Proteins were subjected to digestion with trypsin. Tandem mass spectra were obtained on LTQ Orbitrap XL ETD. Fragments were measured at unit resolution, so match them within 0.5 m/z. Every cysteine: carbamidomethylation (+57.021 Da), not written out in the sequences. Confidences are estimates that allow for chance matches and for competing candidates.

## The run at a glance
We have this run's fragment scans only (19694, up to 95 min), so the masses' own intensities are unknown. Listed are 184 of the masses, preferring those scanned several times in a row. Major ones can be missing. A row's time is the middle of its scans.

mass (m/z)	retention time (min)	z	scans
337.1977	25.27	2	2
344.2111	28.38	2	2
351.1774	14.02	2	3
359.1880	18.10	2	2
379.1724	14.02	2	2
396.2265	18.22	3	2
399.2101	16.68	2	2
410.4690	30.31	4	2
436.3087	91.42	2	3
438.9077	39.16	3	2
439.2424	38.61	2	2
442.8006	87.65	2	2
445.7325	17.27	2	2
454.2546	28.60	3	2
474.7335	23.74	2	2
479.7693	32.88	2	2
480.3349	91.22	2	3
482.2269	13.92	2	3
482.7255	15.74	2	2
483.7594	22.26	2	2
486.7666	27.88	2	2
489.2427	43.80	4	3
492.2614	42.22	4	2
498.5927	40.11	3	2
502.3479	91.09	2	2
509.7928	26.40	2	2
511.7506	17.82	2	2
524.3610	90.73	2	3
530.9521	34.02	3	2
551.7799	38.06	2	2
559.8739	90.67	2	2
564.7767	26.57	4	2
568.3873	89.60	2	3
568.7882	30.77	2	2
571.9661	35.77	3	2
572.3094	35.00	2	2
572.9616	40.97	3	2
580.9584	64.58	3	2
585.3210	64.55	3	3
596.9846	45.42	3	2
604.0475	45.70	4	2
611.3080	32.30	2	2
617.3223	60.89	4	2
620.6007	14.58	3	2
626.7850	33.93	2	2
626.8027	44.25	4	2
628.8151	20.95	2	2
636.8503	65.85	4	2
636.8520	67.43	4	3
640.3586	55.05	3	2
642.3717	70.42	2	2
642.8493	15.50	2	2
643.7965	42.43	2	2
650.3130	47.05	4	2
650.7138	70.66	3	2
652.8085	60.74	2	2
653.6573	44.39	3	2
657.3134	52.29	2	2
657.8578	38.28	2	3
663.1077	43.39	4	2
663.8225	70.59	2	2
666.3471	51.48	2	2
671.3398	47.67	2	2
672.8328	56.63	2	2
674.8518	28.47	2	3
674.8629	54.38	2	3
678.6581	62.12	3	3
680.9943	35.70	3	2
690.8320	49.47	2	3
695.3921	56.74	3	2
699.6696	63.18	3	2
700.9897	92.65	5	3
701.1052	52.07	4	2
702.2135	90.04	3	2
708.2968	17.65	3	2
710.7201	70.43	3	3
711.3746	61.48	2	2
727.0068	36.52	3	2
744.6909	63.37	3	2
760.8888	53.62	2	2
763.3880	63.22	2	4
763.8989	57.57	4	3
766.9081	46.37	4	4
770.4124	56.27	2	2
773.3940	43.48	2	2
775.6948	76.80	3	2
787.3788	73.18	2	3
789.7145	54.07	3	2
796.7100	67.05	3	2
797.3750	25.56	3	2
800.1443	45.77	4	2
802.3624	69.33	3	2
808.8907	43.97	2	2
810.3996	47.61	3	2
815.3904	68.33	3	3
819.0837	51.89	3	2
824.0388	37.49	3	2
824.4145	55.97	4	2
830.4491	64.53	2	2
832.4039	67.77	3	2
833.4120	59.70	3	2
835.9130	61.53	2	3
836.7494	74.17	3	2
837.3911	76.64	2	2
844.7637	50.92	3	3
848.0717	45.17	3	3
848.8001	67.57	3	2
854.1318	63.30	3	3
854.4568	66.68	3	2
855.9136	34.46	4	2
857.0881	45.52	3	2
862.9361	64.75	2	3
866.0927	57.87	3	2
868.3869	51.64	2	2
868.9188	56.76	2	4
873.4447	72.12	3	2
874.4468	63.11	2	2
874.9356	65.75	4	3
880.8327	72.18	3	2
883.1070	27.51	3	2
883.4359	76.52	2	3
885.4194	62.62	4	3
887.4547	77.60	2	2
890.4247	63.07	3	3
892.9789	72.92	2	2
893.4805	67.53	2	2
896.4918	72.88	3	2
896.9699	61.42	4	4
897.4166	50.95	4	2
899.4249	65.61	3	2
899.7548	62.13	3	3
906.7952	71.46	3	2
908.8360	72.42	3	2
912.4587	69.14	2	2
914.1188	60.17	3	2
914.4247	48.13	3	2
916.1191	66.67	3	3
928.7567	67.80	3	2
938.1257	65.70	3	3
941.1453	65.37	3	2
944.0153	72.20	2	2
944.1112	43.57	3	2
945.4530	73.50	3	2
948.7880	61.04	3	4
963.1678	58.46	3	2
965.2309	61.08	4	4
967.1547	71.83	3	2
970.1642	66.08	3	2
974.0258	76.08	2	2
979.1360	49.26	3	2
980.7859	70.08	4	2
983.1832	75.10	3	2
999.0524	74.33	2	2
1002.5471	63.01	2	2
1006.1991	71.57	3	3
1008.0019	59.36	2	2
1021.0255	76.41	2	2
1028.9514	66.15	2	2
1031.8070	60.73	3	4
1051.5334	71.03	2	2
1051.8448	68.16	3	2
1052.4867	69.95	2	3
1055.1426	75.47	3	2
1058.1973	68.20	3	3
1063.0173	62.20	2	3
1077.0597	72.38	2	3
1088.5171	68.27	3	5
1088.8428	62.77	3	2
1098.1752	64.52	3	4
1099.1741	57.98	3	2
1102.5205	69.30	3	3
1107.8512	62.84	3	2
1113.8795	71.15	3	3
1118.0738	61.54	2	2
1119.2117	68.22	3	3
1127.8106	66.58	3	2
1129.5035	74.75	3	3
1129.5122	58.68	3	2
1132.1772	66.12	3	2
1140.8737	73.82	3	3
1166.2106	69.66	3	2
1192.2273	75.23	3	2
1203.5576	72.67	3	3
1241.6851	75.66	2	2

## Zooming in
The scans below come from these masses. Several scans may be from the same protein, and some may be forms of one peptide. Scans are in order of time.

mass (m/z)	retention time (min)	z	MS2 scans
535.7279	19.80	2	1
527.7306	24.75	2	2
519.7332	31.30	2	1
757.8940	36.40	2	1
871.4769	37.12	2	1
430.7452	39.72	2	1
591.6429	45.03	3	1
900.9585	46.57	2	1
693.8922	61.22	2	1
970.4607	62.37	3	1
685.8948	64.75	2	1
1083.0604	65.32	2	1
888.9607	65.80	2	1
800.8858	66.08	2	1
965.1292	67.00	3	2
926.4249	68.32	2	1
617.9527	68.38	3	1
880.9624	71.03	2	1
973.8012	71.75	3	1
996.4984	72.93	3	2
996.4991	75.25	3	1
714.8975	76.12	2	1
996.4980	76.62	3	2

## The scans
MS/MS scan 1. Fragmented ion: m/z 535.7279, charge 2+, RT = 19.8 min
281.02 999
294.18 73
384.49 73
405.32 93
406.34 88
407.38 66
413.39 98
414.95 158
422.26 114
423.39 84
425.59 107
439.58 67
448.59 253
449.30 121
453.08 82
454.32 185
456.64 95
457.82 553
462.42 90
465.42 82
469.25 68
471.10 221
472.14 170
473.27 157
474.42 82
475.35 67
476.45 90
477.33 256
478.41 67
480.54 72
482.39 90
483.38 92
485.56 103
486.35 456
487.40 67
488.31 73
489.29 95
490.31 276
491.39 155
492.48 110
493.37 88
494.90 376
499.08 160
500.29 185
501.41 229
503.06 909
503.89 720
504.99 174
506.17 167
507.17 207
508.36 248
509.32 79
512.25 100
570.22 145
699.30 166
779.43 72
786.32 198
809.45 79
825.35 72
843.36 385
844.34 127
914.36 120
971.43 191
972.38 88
Ion assignments: [(294.18, "y2"), (422.26, "y7++"), (457.82, "y8++"), (486.35, "y9++"), (501.41, "b6"), (570.22, "y4"), (699.30, "y5"), (786.32, "y6"), (825.35, "y7-H2O"), (843.36, "y7"), (844.34, "y7 iso1"), (914.36, "y8"), (971.43, "y9"), (972.38, "y9 iso1")]
Best match: VGAGSEM(ox)EM(ox)K
Certainty: confident

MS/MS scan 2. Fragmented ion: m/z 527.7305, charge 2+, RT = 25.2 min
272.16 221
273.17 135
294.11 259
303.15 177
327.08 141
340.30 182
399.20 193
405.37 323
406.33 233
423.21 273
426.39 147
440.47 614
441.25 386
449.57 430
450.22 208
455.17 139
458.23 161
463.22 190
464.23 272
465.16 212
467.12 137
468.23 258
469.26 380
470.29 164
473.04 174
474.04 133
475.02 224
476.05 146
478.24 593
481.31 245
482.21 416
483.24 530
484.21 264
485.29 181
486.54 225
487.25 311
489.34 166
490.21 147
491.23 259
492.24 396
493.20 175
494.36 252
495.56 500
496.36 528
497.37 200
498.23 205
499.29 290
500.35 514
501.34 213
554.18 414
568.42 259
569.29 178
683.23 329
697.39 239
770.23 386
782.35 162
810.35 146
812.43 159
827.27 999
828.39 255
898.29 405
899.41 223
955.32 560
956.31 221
Compared with scan 1, the neutral mass is about 15.99 Da lighter. Shared peaks include scan 1's y2. Shifted by that mass: that scan's y4 to 554.18, y5 to 683.23, y6 to 770.23, y7 to 827.27, y8 to 898.29.
Ion assignments: [(294.11, "y2"), (423.21, "y3"), (449.57, "y8++"), (478.24, "y9++"), (554.18, "y4"), (683.23, "y5"), (770.23, "y6"), (827.27, "y7"), (828.39, "y7 iso1"), (898.29, "y8"), (899.41, "y8 iso1"), (955.32, "y9"), (956.31, "y9 iso1")]
Best match: VGAGSEMEM(ox)K
Certainty: confident

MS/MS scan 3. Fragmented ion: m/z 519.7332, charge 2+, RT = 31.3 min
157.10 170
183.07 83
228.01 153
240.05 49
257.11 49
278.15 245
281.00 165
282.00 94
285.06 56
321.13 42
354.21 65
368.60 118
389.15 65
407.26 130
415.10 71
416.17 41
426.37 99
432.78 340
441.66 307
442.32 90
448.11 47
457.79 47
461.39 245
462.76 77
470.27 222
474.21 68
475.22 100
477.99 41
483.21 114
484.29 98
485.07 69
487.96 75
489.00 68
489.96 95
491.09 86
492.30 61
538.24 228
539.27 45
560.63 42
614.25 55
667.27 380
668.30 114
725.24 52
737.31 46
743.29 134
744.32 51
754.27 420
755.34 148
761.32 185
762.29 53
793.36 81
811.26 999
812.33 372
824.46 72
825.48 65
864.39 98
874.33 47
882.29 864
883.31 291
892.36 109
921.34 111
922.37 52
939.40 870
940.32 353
Compared with scan 2, this peptide measures about 15.99 Da lighter. Shifted by that mass: that scan's y2 to 278.15, y3 to 407.26, y4 to 538.24, y5 to 667.27, y6 to 754.27.
Ion assignments: [(157.10, "b2"), (228.01, "b3"), (257.11, "a4"), (278.15, "y2"), (285.06, "b4"), (354.21, "b5-H2O"), (389.15, "y3-H2O"), (407.26, "y3"), (441.66, "y8++"), (470.27, "y9++"), (483.21, "b6-H2O"), (538.24, "y4"), (539.27, "y4 iso1"), (614.25, "b7-H2O"), (667.27, "y5"), (668.30, "y5 iso1"), (737.31, "y6-NH3"), (743.29, "b8-H2O"), (754.27, "y6"), (755.34, "y6 iso1"), (761.32, "b8"), (762.29, "b8 iso1"), (793.36, "y7-H2O"), (811.26, "y7"), (812.33, "y7 iso1"), (864.39, "y8-H2O or a9"), (874.33, "b9-H2O"), (882.29, "y8"), (883.31, "y8 iso1"), (892.36, "b9"), (921.34, "y9-H2O"), (939.40, "y9"), (940.32, "y9 iso1")]
Best match: VGAGSEMEMK
Certainty: confident

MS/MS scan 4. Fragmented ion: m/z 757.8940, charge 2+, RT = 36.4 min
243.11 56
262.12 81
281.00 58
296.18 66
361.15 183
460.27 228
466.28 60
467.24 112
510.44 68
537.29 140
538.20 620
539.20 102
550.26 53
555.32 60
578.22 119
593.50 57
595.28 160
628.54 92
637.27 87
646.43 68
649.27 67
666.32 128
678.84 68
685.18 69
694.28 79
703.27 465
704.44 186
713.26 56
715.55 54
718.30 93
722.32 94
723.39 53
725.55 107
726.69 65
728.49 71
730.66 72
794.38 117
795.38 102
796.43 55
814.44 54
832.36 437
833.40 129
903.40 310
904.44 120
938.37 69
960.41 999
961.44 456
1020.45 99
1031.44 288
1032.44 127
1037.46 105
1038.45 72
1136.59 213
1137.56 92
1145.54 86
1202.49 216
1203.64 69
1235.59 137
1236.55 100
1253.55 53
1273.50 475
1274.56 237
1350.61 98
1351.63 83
Ion assignments: [(262.12, "y2"), (296.18, "b3-NH3"), (361.15, "y3"), (460.27, "y4"), (466.28, "b5-H2O"), (467.24, "b5-NH3"), (537.29, "b6-H2O"), (538.20, "b6-NH3"), (539.20, "b6-NH3 iso1"), (555.32, "b6"), (595.28, "b7-NH3"), (637.27, "y14++"), (646.43, "y6"), (666.32, "b8-NH3"), (703.27, "y7"), (704.44, "y7 iso1"), (794.38, "b9-H2O"), (814.44, "y8-H2O"), (832.36, "y8"), (833.40, "y8 iso1"), (903.40, "y9"), (904.44, "y9 iso1"), (938.37, "b11-H2O"), (960.41, "y10"), (961.44, "y10 iso1"), (1031.44, "y11"), (1032.44, "y11 iso1"), (1037.46, "b12-H2O"), (1136.59, "b13-H2O"), (1137.56, "b13-H2O iso1"), (1145.54, "y12"), (1202.49, "y13"), (1203.64, "y13 iso1"), (1235.59, "b14-H2O"), (1253.55, "b14"), (1273.50, "y14"), (1274.56, "y14 iso1"), (1350.61, "b15-H2O"), (1351.63, "b15-H2O iso1")]
Best match: QIAGNAGAEGSVVVDK
Certainty: confident

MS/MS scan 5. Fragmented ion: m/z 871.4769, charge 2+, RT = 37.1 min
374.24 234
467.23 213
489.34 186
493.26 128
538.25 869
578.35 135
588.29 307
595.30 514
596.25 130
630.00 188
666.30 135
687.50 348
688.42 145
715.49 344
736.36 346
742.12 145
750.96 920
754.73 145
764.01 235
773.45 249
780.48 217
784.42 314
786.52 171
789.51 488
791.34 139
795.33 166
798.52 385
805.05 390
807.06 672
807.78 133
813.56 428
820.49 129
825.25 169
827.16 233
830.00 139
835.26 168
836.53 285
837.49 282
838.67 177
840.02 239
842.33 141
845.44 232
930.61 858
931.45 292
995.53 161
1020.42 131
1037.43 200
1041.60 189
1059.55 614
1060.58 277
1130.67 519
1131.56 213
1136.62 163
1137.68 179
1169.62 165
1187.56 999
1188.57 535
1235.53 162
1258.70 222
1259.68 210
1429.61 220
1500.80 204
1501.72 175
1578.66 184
Against scan 4, the neutral mass is about 227.17 Da heavier. Shifted by that mass: that scan's y2 to 489.34 (y4 here), y3 to 588.29 (y5 here), y4 to 687.50 (y6 here), y7 to 930.61 (y9 here), y8 to 1059.55 (y10 here).
Ion assignments: [(374.24, "y3"), (467.23, "b5-NH3"), (489.34, "y4"), (538.25, "b6-NH3"), (588.29, "y5"), (595.30, "b7-NH3"), (596.25, "b7-NH3 iso1"), (630.00, "y13++"), (666.30, "b8-NH3"), (687.50, "y6"), (688.42, "y6 iso1"), (715.49, "y15++"), (750.96, "y16++"), (786.52, "y7"), (795.33, "b9-NH3"), (798.52, "b17++ or y17-H2O++"), (807.78, "y17++"), (930.61, "y9"), (931.45, "y9 iso1"), (1037.43, "b12-H2O"), (1041.60, "y10-H2O"), (1059.55, "y10"), (1060.58, "y10 iso1"), (1130.67, "y11"), (1131.56, "y11 iso1"), (1136.62, "b13-H2O"), (1137.68, "b13-NH3"), (1169.62, "y12-H2O"), (1187.56, "y12"), (1188.57, "y12 iso1"), (1235.53, "b14-H2O"), (1258.70, "y13"), (1259.68, "y13 iso1"), (1429.61, "y15"), (1500.80, "y16"), (1501.72, "y16 iso1"), (1578.66, "b17-NH3")]
Best match: QIAGNAGAEGSVVVDKVK
Certainty: confident

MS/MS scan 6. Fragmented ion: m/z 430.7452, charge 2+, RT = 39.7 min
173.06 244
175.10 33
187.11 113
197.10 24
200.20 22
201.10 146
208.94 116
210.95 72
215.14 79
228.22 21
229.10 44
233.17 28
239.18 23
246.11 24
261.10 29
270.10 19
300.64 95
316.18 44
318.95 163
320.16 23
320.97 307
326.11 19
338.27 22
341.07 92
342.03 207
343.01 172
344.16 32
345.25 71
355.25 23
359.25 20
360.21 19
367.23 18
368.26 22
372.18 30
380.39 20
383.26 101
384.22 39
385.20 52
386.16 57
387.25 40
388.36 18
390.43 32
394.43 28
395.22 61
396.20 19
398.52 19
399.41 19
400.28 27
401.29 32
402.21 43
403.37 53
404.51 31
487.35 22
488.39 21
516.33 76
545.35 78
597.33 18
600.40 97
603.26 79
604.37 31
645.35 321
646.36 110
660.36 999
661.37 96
Ion assignments: [(173.06, "a2"), (175.10, "y1"), (201.10, "b2"), (246.11, "y2"), (359.25, "y3"), (660.36, "y6"), (661.37, "y6 iso1")]
Best match: TVSVDLAR
Certainty: leaning

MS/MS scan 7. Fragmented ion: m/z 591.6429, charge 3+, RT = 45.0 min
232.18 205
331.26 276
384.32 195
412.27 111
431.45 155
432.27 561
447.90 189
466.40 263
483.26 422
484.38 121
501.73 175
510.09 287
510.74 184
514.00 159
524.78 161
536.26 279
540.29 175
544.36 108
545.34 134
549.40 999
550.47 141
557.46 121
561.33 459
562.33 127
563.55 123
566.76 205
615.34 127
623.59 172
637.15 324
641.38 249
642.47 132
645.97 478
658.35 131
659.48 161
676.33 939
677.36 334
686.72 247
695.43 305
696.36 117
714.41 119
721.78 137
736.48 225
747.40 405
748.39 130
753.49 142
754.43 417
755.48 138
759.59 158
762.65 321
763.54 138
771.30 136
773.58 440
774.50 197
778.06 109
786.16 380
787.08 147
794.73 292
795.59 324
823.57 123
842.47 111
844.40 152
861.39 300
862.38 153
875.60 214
Ion assignments: [(232.18, "y2"), (331.26, "y3"), (384.32, "b4"), (432.27, "y4"), (483.26, "b5"), (484.38, "b5 iso1"), (510.74, "y10++"), (514.00, "b11++"), (540.29, "b6"), (549.40, "b12++"), (561.33, "y5"), (562.33, "y5 iso1"), (566.76, "y11++"), (641.38, "b7"), (642.47, "b7 iso1"), (645.97, "y13++"), (658.35, "y6-H2O"), (676.33, "y6"), (677.36, "y6 iso1"), (695.43, "y14++"), (721.78, "b15++"), (736.48, "b8-H2O"), (747.40, "y7"), (748.39, "y7 iso1"), (754.43, "b8"), (755.48, "b8 iso1"), (759.59, "y15++"), (844.40, "y8-NH3"), (861.39, "y8"), (862.38, "y8 iso1")]
Best match: AIAQVGTISANADETVGR
Certainty: confident

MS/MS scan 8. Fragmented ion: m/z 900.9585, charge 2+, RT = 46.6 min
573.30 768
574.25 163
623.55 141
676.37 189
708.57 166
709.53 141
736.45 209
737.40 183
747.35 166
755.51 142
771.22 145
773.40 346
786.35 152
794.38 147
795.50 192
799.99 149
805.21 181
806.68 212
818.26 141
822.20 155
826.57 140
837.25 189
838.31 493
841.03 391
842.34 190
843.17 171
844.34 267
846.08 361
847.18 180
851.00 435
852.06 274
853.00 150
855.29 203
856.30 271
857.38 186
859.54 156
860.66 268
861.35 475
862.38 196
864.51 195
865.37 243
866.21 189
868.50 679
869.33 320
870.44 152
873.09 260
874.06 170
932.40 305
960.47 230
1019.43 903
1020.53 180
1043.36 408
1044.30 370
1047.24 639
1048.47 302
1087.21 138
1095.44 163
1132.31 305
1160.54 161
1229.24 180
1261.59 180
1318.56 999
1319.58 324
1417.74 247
Against scan 7, this peptide measures about 28.00 Da heavier. Recurring here: that scan's y6, y7 and y8. Shifted by that mass, divided by the ion's charge: that scan's y15++ to 773.40.
Ion assignments: [(676.37, "y6"), (736.45, "b8-H2O"), (747.35, "y7"), (773.40, "y15++"), (844.34, "y8-NH3"), (861.35, "y8"), (862.38, "y8 iso1"), (865.37, "y17++"), (932.40, "y9"), (1047.24, "y10"), (1160.54, "y11"), (1261.59, "y12"), (1318.56, "y13"), (1319.58, "y13 iso1"), (1417.74, "y14")]
Best match: AIAQVGTIS(fo)ANADETVGR
Certainty: fairly confident

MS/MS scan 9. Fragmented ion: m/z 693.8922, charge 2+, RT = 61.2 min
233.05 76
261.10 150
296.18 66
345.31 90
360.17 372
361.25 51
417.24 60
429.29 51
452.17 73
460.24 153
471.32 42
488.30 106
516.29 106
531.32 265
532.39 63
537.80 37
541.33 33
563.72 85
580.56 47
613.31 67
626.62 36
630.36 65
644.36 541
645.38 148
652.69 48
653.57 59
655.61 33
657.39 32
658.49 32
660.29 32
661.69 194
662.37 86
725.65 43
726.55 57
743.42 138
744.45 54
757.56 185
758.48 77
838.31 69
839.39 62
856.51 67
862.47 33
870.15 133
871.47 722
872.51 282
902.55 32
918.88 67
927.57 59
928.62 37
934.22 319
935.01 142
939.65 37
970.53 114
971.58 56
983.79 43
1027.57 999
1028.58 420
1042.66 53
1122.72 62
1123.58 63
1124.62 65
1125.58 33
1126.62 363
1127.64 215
Ion assignments: [(233.05, "a2"), (261.10, "b2"), (345.31, "y3"), (360.17, "b3"), (361.25, "b3 iso1"), (417.24, "b4"), (460.24, "y4"), (488.30, "a5"), (516.29, "b5"), (531.32, "y5"), (532.39, "y5 iso1"), (563.72, "y11++"), (613.31, "b6-NH3"), (630.36, "b6"), (644.36, "y6"), (645.38, "y6 iso1"), (743.42, "b7"), (744.45, "b7 iso1"), (757.56, "y7"), (758.48, "y7 iso1"), (856.51, "b8"), (871.47, "y8"), (872.51, "y8 iso1"), (927.57, "b9"), (928.62, "b9 iso1"), (970.53, "y9"), (971.58, "y9 iso1"), (1027.57, "y10"), (1028.58, "y10 iso1"), (1042.66, "b10"), (1126.62, "y11"), (1127.64, "y11 iso1")]
Best match: M(ox)LVGVNILADAVR
Certainty: confident

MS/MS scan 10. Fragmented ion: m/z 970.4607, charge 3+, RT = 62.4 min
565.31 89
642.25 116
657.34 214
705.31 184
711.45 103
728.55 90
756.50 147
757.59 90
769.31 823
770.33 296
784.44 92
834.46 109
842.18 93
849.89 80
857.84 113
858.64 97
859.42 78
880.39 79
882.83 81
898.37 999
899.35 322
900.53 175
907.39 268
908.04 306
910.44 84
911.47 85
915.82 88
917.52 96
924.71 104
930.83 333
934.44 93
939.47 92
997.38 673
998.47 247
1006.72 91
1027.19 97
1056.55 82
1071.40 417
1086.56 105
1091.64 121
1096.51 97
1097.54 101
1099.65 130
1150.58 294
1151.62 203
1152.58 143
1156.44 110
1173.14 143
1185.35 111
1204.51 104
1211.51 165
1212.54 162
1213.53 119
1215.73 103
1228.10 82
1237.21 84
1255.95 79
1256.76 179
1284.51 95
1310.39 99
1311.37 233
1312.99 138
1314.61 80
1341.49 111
Ion assignments: [(565.31, "y4"), (769.31, "y6"), (770.33, "y6 iso1"), (880.39, "y7-H2O"), (898.37, "y7"), (899.35, "y7 iso1"), (907.39, "b17++"), (934.44, "y16++"), (997.38, "y8"), (1006.72, "b19++"), (1027.19, "y18++"), (1071.40, "b20++"), (1091.64, "y19++"), (1096.51, "y9"), (1099.65, "b21++ or b11"), (1173.14, "b22++"), (1211.51, "y10"), (1237.21, "b23++"), (1255.95, "y22++")]
Best match: EGVITVEEGKGLEDELDVVEGM(ox)QFDR
Certainty: confident

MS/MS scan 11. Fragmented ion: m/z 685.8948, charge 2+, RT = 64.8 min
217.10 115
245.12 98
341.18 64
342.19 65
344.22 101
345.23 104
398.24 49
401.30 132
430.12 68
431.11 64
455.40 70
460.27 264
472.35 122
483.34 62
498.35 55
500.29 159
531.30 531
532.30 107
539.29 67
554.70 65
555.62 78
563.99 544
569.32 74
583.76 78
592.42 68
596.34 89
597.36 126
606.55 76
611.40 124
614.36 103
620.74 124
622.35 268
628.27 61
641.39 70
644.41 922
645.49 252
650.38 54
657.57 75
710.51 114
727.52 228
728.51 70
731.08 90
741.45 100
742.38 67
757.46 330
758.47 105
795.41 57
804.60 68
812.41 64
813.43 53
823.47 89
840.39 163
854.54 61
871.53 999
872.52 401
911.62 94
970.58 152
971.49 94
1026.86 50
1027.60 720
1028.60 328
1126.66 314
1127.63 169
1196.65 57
Against scan 9, the neutral mass is about 15.99 Da lighter. Recurring here: scan 9's y5, y6, y7, y8, y9, y10, y11 and y11++. Shifted by that mass: scan 9's b2 to 245.12, b3 to 344.22, b4 to 401.30, b5 to 500.29, b6 to 614.36.
Ion assignments: [(217.10, "a2"), (245.12, "b2"), (344.22, "b3"), (345.23, "y3"), (401.30, "b4"), (460.27, "y4"), (472.35, "a5"), (500.29, "b5"), (531.30, "y5"), (532.30, "y5 iso1"), (563.99, "y11++"), (596.34, "b6-H2O"), (597.36, "b6-NH3"), (611.40, "y12-H2O++"), (614.36, "b6"), (644.41, "y6"), (645.49, "y6 iso1"), (727.52, "b7"), (728.51, "b7 iso1"), (757.46, "y7"), (758.47, "y7 iso1"), (823.47, "b8-NH3"), (840.39, "b8"), (854.54, "y8-NH3"), (871.53, "y8"), (872.52, "y8 iso1"), (911.62, "b9"), (970.58, "y9"), (971.49, "y9 iso1"), (1027.60, "y10"), (1028.60, "y10 iso1"), (1126.66, "y11"), (1127.63, "y11 iso1"), (1196.65, "b12")]
Best match: MLVGVNILADAVR
Certainty: confident

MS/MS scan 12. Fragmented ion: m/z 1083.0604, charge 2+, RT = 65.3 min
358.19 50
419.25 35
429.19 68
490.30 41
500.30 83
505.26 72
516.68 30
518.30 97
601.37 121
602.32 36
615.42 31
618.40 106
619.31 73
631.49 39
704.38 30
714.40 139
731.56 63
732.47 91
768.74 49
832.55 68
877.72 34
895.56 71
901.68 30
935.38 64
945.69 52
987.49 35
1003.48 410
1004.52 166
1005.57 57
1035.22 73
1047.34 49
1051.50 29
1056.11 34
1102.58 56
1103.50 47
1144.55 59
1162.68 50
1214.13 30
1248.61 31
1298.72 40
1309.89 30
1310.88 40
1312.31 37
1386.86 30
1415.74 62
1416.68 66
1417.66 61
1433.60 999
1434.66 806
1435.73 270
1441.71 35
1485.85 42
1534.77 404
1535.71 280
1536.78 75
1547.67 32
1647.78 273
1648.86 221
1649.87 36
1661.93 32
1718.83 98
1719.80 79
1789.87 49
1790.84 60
Ion assignments: [(429.19, "y5-H2O"), (490.30, "b4"), (500.30, "y6-H2O"), (518.30, "y6"), (618.40, "b11++"), (631.49, "y7"), (714.40, "y8-H2O"), (732.47, "y8"), (1415.74, "b13-H2O"), (1416.68, "b13-NH3"), (1417.66, "b13-NH3 iso1"), (1433.60, "b13"), (1434.66, "b13 iso1"), (1534.77, "b14"), (1535.71, "b14 iso1"), (1647.78, "b15"), (1648.86, "b15 iso1"), (1718.83, "b16"), (1719.80, "b16 iso1")]
Best match: (fo)-AM(ox)RSIGHNLNPVVTIAGNGLS
Certainty: doubtful
Also possible: AM(ox)RS(fo)IGHNLNPVVTIAGNGLS (doubtful)
Too few site-determining ions to place the modification firmly.

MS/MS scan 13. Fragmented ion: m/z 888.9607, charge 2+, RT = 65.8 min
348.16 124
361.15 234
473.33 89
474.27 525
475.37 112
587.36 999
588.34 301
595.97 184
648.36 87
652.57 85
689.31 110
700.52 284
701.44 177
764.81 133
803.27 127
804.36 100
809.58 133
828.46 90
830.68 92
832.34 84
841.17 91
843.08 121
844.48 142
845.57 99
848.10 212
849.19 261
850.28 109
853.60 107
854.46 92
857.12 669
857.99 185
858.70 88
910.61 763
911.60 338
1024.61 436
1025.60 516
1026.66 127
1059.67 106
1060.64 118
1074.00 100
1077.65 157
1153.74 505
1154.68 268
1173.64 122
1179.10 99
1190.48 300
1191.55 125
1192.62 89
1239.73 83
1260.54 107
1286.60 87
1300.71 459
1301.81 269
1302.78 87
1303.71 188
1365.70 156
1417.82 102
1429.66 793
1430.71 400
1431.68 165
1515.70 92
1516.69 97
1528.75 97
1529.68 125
Ion assignments: [(348.16, "b3"), (361.15, "y3"), (474.27, "y4"), (475.37, "y4 iso1"), (587.36, "y5"), (588.34, "y5 iso1"), (700.52, "y6"), (764.81, "y13++"), (910.61, "y8"), (911.60, "y8 iso1"), (1024.61, "y9"), (1153.74, "y10"), (1154.68, "y10 iso1"), (1190.48, "b10"), (1191.55, "b10 iso1"), (1286.60, "b11-NH3"), (1300.71, "y11"), (1301.81, "y11 iso1"), (1303.71, "b11"), (1429.66, "y12"), (1430.71, "y12 iso1"), (1515.70, "b13"), (1516.69, "b13 iso1"), (1528.75, "y13")]
Best match: M(ox)TVEM(ox)ENPLILLVDK
Certainty: confident

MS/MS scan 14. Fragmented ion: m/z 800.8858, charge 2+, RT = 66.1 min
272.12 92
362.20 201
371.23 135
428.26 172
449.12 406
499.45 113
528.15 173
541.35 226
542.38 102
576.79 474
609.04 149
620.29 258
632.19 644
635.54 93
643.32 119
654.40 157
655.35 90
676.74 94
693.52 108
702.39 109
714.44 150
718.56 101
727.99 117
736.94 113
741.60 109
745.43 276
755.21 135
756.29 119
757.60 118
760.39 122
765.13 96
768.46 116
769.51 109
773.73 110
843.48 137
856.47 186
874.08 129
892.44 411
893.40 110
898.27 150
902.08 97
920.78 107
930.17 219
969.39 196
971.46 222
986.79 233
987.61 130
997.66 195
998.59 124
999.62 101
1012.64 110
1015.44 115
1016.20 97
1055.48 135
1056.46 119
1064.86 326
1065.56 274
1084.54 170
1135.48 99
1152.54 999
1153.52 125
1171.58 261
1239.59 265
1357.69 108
Ion assignments: [(362.20, "b3"), (449.12, "b4"), (528.15, "b5-H2O or y8++"), (576.79, "y9++"), (620.29, "y10++"), (632.19, "y5"), (745.43, "y6"), (856.47, "b7"), (892.44, "y7"), (893.40, "y7 iso1"), (969.39, "b8"), (1055.48, "y8"), (1065.56, "b9-H2O"), (1135.48, "y9-NH3"), (1152.54, "y9"), (1153.52, "y9 iso1"), (1239.59, "y10")]
Best match: (fo)-GYLSPYFINNQEK
Certainty: fairly confident

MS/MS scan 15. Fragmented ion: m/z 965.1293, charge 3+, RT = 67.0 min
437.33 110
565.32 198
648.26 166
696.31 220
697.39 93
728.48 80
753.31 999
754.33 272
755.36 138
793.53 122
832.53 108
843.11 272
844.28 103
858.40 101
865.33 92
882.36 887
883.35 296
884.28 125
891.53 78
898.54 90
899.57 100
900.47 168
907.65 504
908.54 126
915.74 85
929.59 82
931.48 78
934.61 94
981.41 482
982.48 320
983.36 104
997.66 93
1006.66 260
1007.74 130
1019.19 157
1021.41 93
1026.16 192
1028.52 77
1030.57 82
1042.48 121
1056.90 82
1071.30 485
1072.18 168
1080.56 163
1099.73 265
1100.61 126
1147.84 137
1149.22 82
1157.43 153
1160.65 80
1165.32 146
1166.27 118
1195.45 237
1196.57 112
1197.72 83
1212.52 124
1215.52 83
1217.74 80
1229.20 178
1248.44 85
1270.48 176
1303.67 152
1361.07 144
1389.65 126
Compared with scan 10, this peptide measures about 15.99 Da lighter. The peaks in common include that scan's b17++, b19++, b20++ and y4. Moved by the same mass, divided by the ion's charge: that scan's b22++ to 1165.32, b23++ to 1229.20, y6 to 753.31, y7 to 882.36, y8 to 981.41.
Ion assignments: [(437.33, "y3"), (565.32, "y4"), (696.31, "y5"), (697.39, "y5 iso1"), (728.48, "b7"), (753.31, "y6"), (754.33, "y6 iso1"), (793.53, "b15++"), (832.53, "y14-H2O++ or y22+++"), (865.33, "y7-NH3"), (882.36, "y7"), (883.35, "y7 iso1"), (907.65, "b17++"), (981.41, "y8"), (982.48, "y8 iso1"), (997.66, "b19-H2O++"), (1006.66, "b19++"), (1019.19, "y18++"), (1042.48, "b10"), (1071.30, "b20++"), (1080.56, "y9"), (1099.73, "b21++"), (1165.32, "b22++"), (1195.45, "y10"), (1196.57, "y10 iso1"), (1229.20, "b23++")]
Best match: EGVITVEEGKGLEDELDVVEGMQFDR
Certainty: confident

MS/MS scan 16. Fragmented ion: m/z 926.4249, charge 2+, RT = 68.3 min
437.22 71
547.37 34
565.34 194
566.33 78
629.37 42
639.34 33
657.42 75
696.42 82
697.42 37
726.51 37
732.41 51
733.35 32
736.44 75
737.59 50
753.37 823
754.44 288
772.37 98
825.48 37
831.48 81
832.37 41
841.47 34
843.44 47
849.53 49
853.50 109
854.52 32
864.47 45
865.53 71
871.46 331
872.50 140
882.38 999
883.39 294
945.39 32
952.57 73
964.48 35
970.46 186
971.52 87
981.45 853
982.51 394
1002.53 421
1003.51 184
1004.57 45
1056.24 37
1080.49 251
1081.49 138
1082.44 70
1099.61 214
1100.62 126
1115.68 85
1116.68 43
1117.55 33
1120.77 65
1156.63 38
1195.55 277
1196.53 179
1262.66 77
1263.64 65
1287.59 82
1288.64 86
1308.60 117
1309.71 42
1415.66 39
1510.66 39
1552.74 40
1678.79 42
Against scan 15, this peptide measures about 1041.53 Da lighter. The peaks in common include scan 15's y3, y4, y5, y6, y7, y8, y9 and y10.
Ion assignments: [(437.22, "y3"), (547.37, "y4-H2O"), (565.34, "y4"), (566.33, "y4 iso1"), (629.37, "a6"), (639.34, "b6-H2O"), (657.42, "b6"), (696.42, "y5"), (697.42, "y5 iso1"), (753.37, "y6"), (772.37, "b7"), (841.47, "y14++"), (843.44, "a8"), (853.50, "b8-H2O"), (854.52, "b8-H2O iso1"), (864.47, "y7-H2O"), (871.46, "b8"), (872.50, "b8 iso1"), (882.38, "y7"), (883.39, "y7 iso1"), (952.57, "b9-H2O"), (964.48, "y8-NH3"), (970.46, "b9"), (971.52, "b9 iso1"), (981.45, "y8"), (982.51, "y8 iso1"), (1080.49, "y9"), (1099.61, "b10"), (1100.62, "b10 iso1"), (1156.63, "b11"), (1195.55, "y10"), (1196.53, "y10 iso1"), (1287.59, "b12"), (1308.60, "y11"), (1309.71, "y11 iso1"), (1415.66, "b13"), (1552.74, "y13")]
Best match: GLEDELDVVEGMQFDR
Certainty: confident

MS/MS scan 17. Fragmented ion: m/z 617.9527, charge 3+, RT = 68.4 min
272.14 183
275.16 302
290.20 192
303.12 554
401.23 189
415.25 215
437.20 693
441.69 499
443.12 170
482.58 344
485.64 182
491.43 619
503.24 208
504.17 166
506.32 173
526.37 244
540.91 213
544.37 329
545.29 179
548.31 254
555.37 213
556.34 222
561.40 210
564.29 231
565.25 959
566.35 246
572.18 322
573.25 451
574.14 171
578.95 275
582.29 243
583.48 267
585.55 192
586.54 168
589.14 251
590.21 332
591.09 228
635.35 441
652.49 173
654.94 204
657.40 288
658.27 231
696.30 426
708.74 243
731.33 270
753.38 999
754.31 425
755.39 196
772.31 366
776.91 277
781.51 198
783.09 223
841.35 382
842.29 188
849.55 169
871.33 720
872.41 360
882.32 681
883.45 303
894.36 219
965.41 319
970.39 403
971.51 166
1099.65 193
Same neutral mass as scan 16, in a different charge state and at about the same time. Recurring here: that scan's b9, b10, y3, y4, y5, y6, y7 and y14++.
Ion assignments: [(272.14, "a3 or y2-H2O"), (290.20, "y2"), (415.25, "b4"), (437.20, "y3"), (441.69, "y7++"), (485.64, "b9++"), (491.43, "y8++"), (540.91, "y9++"), (544.37, "b5"), (548.31, "y4-NH3"), (565.25, "y4"), (566.35, "y4 iso1"), (578.95, "b11++"), (635.35, "b12-H2O++"), (654.94, "y11++"), (657.40, "b6"), (696.30, "y5"), (708.74, "b13++"), (753.38, "y6"), (754.31, "y6 iso1"), (772.31, "b7"), (776.91, "y13++"), (841.35, "y14++"), (871.33, "b8"), (872.41, "b8 iso1"), (882.32, "y7"), (883.45, "y7 iso1"), (970.39, "b9"), (971.51, "b9 iso1"), (1099.65, "b10")]
Best match: GLEDELDVVEGMQFDR
Certainty: confident

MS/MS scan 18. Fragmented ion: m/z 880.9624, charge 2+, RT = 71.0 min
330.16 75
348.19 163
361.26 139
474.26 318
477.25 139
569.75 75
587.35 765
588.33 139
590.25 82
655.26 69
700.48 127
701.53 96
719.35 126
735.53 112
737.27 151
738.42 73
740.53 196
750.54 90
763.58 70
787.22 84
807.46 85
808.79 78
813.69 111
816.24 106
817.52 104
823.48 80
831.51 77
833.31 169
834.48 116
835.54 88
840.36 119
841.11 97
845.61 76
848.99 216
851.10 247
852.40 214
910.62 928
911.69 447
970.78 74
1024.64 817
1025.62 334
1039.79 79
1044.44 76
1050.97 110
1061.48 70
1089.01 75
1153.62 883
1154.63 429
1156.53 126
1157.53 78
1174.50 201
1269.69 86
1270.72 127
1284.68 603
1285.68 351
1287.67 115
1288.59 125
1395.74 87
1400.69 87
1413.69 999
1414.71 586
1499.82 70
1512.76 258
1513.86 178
Relative to scan 13, the neutral mass is about 16.00 Da lighter. The peaks in common include scan 13's b3, y3, y4, y5, y6, y8, y9 and y10. Shifted by that mass: scan 13's b10 to 1174.50, b11 to 1287.67, b13 to 1499.82, y11 to 1284.68, y12 to 1413.69.
Ion assignments: [(330.16, "b3-H2O"), (348.19, "b3"), (361.26, "y3"), (474.26, "y4"), (477.25, "b4"), (587.35, "y5"), (588.33, "y5 iso1"), (590.25, "b5-H2O"), (700.48, "y6"), (719.35, "b6-H2O"), (737.27, "b6"), (738.42, "b6 iso1"), (807.46, "y14++"), (833.31, "b7-H2O"), (834.48, "b7-H2O iso1"), (910.62, "y8"), (911.69, "y8 iso1"), (1024.64, "y9"), (1025.62, "y9 iso1"), (1044.44, "b9-NH3"), (1061.48, "b9"), (1153.62, "y10"), (1154.63, "y10 iso1"), (1156.53, "b10-H2O"), (1174.50, "b10"), (1269.69, "b11-H2O"), (1284.68, "y11"), (1285.68, "y11 iso1"), (1287.67, "b11"), (1395.74, "y12-H2O"), (1400.69, "b12"), (1413.69, "y12"), (1414.71, "y12 iso1"), (1499.82, "b13"), (1512.76, "y13"), (1513.86, "y13 iso1")]
Best match: M(ox)TVEMENPLILLVDK
Certainty: confident

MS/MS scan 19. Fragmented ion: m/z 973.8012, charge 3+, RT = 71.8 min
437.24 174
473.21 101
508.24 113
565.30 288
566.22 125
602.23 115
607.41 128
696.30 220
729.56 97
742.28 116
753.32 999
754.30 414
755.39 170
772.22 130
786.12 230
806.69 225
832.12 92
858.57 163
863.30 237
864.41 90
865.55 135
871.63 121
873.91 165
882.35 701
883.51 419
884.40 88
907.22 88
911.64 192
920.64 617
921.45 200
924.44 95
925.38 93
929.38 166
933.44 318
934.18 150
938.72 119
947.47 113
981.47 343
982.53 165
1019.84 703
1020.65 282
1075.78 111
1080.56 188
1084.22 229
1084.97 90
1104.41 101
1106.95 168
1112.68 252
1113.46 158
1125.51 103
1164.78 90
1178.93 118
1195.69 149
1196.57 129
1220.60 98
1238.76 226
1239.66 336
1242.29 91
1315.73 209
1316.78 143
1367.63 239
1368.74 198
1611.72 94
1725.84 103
Relative to scan 15, the neutral mass is about 26.02 Da heavier. Shared peaks include scan 15's y3, y4, y5, y6, y7, y8, y9 and y10. Moved by the same mass, divided by the ion's charge: scan 15's b15++ to 806.69, b17++ to 920.64, b19++ to 1019.84, b20++ to 1084.22, b21++ to 1112.68.
Ion assignments: [(437.24, "y3"), (508.24, "b5-H2O"), (565.30, "y4"), (566.22, "y4 iso1"), (607.41, "b6-H2O"), (696.30, "y5"), (753.32, "y6"), (754.30, "y6 iso1"), (806.69, "b15++"), (863.30, "b16++"), (882.35, "y7"), (911.64, "b17-H2O++"), (920.64, "b17++"), (981.47, "y8"), (982.53, "y8 iso1"), (1019.84, "b19++"), (1080.56, "y9"), (1084.22, "b20++"), (1112.68, "b21++"), (1125.51, "b11"), (1195.69, "y10"), (1196.57, "y10 iso1"), (1220.60, "b12-H2O"), (1238.76, "b12"), (1242.29, "b23++"), (1315.73, "b24++"), (1367.63, "b13"), (1368.74, "b13 iso1"), (1611.72, "b15")]
Best match: (+26)-EGVITVEEGKGLEDELDVVEGMQFDR
Certainty: fairly confident

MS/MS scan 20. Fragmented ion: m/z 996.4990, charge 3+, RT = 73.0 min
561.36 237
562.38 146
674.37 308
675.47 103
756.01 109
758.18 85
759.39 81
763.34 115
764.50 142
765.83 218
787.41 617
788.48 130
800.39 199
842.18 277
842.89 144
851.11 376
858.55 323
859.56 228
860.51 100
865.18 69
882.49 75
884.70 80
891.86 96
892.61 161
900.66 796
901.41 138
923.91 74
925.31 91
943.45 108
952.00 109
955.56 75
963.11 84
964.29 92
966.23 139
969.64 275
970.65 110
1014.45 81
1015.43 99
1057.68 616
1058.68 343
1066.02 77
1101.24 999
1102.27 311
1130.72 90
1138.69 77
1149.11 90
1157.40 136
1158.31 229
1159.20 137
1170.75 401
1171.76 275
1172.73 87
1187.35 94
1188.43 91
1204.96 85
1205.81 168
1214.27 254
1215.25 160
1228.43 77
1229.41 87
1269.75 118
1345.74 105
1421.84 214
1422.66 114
Ion assignments: [(561.36, "y5"), (674.37, "y6"), (675.47, "y6 iso1"), (787.41, "y7"), (788.48, "y7 iso1"), (800.39, "b17-H2O++"), (851.11, "b18-H2O++"), (858.55, "y8"), (859.56, "y8 iso1"), (900.66, "b19-H2O++"), (943.45, "b9"), (966.23, "b20++"), (1014.45, "b10"), (1057.68, "y10"), (1058.68, "y10 iso1"), (1101.24, "b23++"), (1170.75, "y11"), (1171.76, "y11 iso1"), (1214.27, "b25++"), (1269.75, "y12")]
Best match: EVASQANDQAGDGTTTATVLAQAIIS(fo)EGLK
Certainty: doubtful

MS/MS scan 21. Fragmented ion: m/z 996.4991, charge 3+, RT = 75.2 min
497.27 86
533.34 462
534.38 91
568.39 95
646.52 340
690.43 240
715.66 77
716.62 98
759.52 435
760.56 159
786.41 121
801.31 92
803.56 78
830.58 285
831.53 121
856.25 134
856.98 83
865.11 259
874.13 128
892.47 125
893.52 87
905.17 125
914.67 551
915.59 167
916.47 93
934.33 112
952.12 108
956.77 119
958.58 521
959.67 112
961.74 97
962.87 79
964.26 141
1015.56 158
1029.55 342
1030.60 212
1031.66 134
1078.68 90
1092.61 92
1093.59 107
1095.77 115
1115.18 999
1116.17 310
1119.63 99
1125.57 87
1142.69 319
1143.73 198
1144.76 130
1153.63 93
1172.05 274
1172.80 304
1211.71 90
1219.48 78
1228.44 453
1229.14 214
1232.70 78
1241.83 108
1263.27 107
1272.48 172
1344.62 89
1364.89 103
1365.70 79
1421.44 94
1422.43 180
Ion assignments: [(497.27, "b5-H2O"), (533.34, "y5"), (534.38, "y5 iso1"), (568.39, "b6-H2O"), (646.52, "y6"), (759.52, "y7"), (760.56, "y7 iso1"), (830.58, "y8"), (831.53, "y8 iso1"), (874.13, "b18++"), (914.67, "b19-H2O++"), (958.58, "y9"), (959.67, "y9 iso1"), (1015.56, "b21++"), (1029.55, "y10"), (1030.60, "y10 iso1"), (1115.18, "b23++"), (1142.69, "y11"), (1143.73, "y11 iso1"), (1228.44, "b25++"), (1241.83, "y12"), (1344.62, "b14"), (1364.89, "b28++"), (1421.44, "b29++ or y29-NH3++")]
Best match: EVASQANDQAGDGTTTAT(fo)VLAQAIISEGLK
Certainty: doubtful
Also possible: EVASQANDQAGDGTTT(fo)ATVLAQAIISEGLK (doubtful); EVASQANDQAGDGTT(fo)TATVLAQAIISEGLK (doubtful); EVASQANDQAGDGT(fo)TTATVLAQAIISEGLK (doubtful)
Too few site-determining ions to place the modification firmly.

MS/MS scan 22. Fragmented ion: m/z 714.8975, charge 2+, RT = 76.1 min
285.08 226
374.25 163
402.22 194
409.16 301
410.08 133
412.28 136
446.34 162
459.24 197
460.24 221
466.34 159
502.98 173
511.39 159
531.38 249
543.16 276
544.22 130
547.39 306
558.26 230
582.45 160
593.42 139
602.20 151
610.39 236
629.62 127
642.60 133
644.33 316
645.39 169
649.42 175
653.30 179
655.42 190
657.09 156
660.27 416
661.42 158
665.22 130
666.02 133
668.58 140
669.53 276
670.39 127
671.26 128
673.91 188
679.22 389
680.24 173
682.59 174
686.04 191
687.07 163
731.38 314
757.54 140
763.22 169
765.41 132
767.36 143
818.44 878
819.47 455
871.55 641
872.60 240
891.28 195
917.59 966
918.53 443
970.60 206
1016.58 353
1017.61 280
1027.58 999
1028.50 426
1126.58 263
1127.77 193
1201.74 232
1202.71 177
Compared with scan 9, the neutral mass is about 42.01 Da heavier. Shared peaks include that scan's y4, y5, y6, y7, y8, y9, y10 and y11. Shifted by that mass: scan 9's b3 to 402.22, b4 to 459.24, b5 to 558.26.
Ion assignments: [(285.08, "b2-H2O"), (374.25, "a3"), (402.22, "b3"), (459.24, "b4"), (460.24, "y4"), (531.38, "y5"), (558.26, "b5"), (644.33, "y6"), (645.39, "y6 iso1"), (757.54, "y7"), (767.36, "b7-H2O"), (871.55, "y8"), (872.60, "y8 iso1"), (970.60, "y9"), (1027.58, "y10"), (1028.50, "y10 iso1"), (1126.58, "y11"), (1127.77, "y11 iso1")]
Best match: (ac)-M(ox)LVGVNILADAVR
Certainty: fairly confident

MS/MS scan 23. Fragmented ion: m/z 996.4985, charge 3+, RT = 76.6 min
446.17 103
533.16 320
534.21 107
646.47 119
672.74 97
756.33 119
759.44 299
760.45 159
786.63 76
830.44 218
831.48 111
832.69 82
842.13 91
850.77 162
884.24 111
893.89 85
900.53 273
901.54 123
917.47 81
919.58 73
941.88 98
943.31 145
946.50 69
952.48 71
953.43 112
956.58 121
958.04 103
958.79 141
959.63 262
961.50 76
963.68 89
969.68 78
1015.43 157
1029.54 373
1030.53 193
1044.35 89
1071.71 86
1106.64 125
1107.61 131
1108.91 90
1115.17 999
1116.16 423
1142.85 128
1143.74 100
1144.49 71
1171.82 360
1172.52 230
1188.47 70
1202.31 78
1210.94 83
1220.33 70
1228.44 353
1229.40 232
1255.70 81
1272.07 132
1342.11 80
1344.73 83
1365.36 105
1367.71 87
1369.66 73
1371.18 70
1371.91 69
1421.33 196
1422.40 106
Ion assignments: [(446.17, "y4"), (533.16, "y5"), (534.21, "y5 iso1"), (646.47, "y6"), (759.44, "y7"), (760.45, "y7 iso1"), (830.44, "y8"), (831.48, "y8 iso1"), (943.31, "b9"), (1015.43, "b21++"), (1029.54, "y10"), (1030.53, "y10 iso1"), (1115.17, "b23++"), (1142.85, "y11"), (1143.74, "y11 iso1"), (1144.49, "y23++"), (1171.82, "b24++"), (1228.44, "b25++"), (1272.07, "b26++"), (1344.73, "y27++"), (1371.18, "y28-H2O++")]
Best match: EVASQANDQAGDGTTTAT(fo)VLAQAIISEGLK
Certainty: doubtful
Also possible: EVASQANDQAGDGTTT(fo)ATVLAQAIISEGLK (doubtful); EVASQANDQAGDGTT(fo)TATVLAQAIISEGLK (doubtful)
Too few site-determining ions to place the modification firmly.

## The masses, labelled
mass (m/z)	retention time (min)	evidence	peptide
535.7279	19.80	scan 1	VGAGSEM(ox)EM(ox)K
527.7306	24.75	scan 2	VGAGSEMEM(ox)K
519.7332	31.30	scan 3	VGAGSEMEMK
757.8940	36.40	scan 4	QIAGNAGAEGSVVVDK
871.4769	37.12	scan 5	QIAGNAGAEGSVVVDKVK
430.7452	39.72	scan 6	TVSVDLAR (uncertain)
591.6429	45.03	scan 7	AIAQVGTISANADETVGR
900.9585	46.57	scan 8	AIAQVGTIS(fo)ANADETVGR
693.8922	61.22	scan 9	M(ox)LVGVNILADAVR
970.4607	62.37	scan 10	EGVITVEEGKGLEDELDVVEGM(ox)QFDR
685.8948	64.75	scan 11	MLVGVNILADAVR
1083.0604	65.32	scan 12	(fo)-AM(ox)RSIGHNLNPVVTIAGNGLS (only a guess)
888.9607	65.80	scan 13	M(ox)TVEM(ox)ENPLILLVDK
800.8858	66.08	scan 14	(fo)-GYLSPYFINNQEK
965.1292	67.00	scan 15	EGVITVEEGKGLEDELDVVEGMQFDR
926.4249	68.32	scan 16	GLEDELDVVEGMQFDR
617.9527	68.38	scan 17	GLEDELDVVEGMQFDR
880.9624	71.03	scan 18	M(ox)TVEMENPLILLVDK
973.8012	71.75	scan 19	(+26)-EGVITVEEGKGLEDELDVVEGMQFDR
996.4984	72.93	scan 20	EVASQANDQAGDGTTTATVLAQAIIS(fo)EGLK (only a guess)
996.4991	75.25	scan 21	EVASQANDQAGDGTTTAT(fo)VLAQAIISEGLK (only a guess)
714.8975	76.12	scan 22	(ac)-M(ox)LVGVNILADAVR
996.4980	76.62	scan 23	EVASQANDQAGDGTTTAT(fo)VLAQAIISEGLK (only a guess)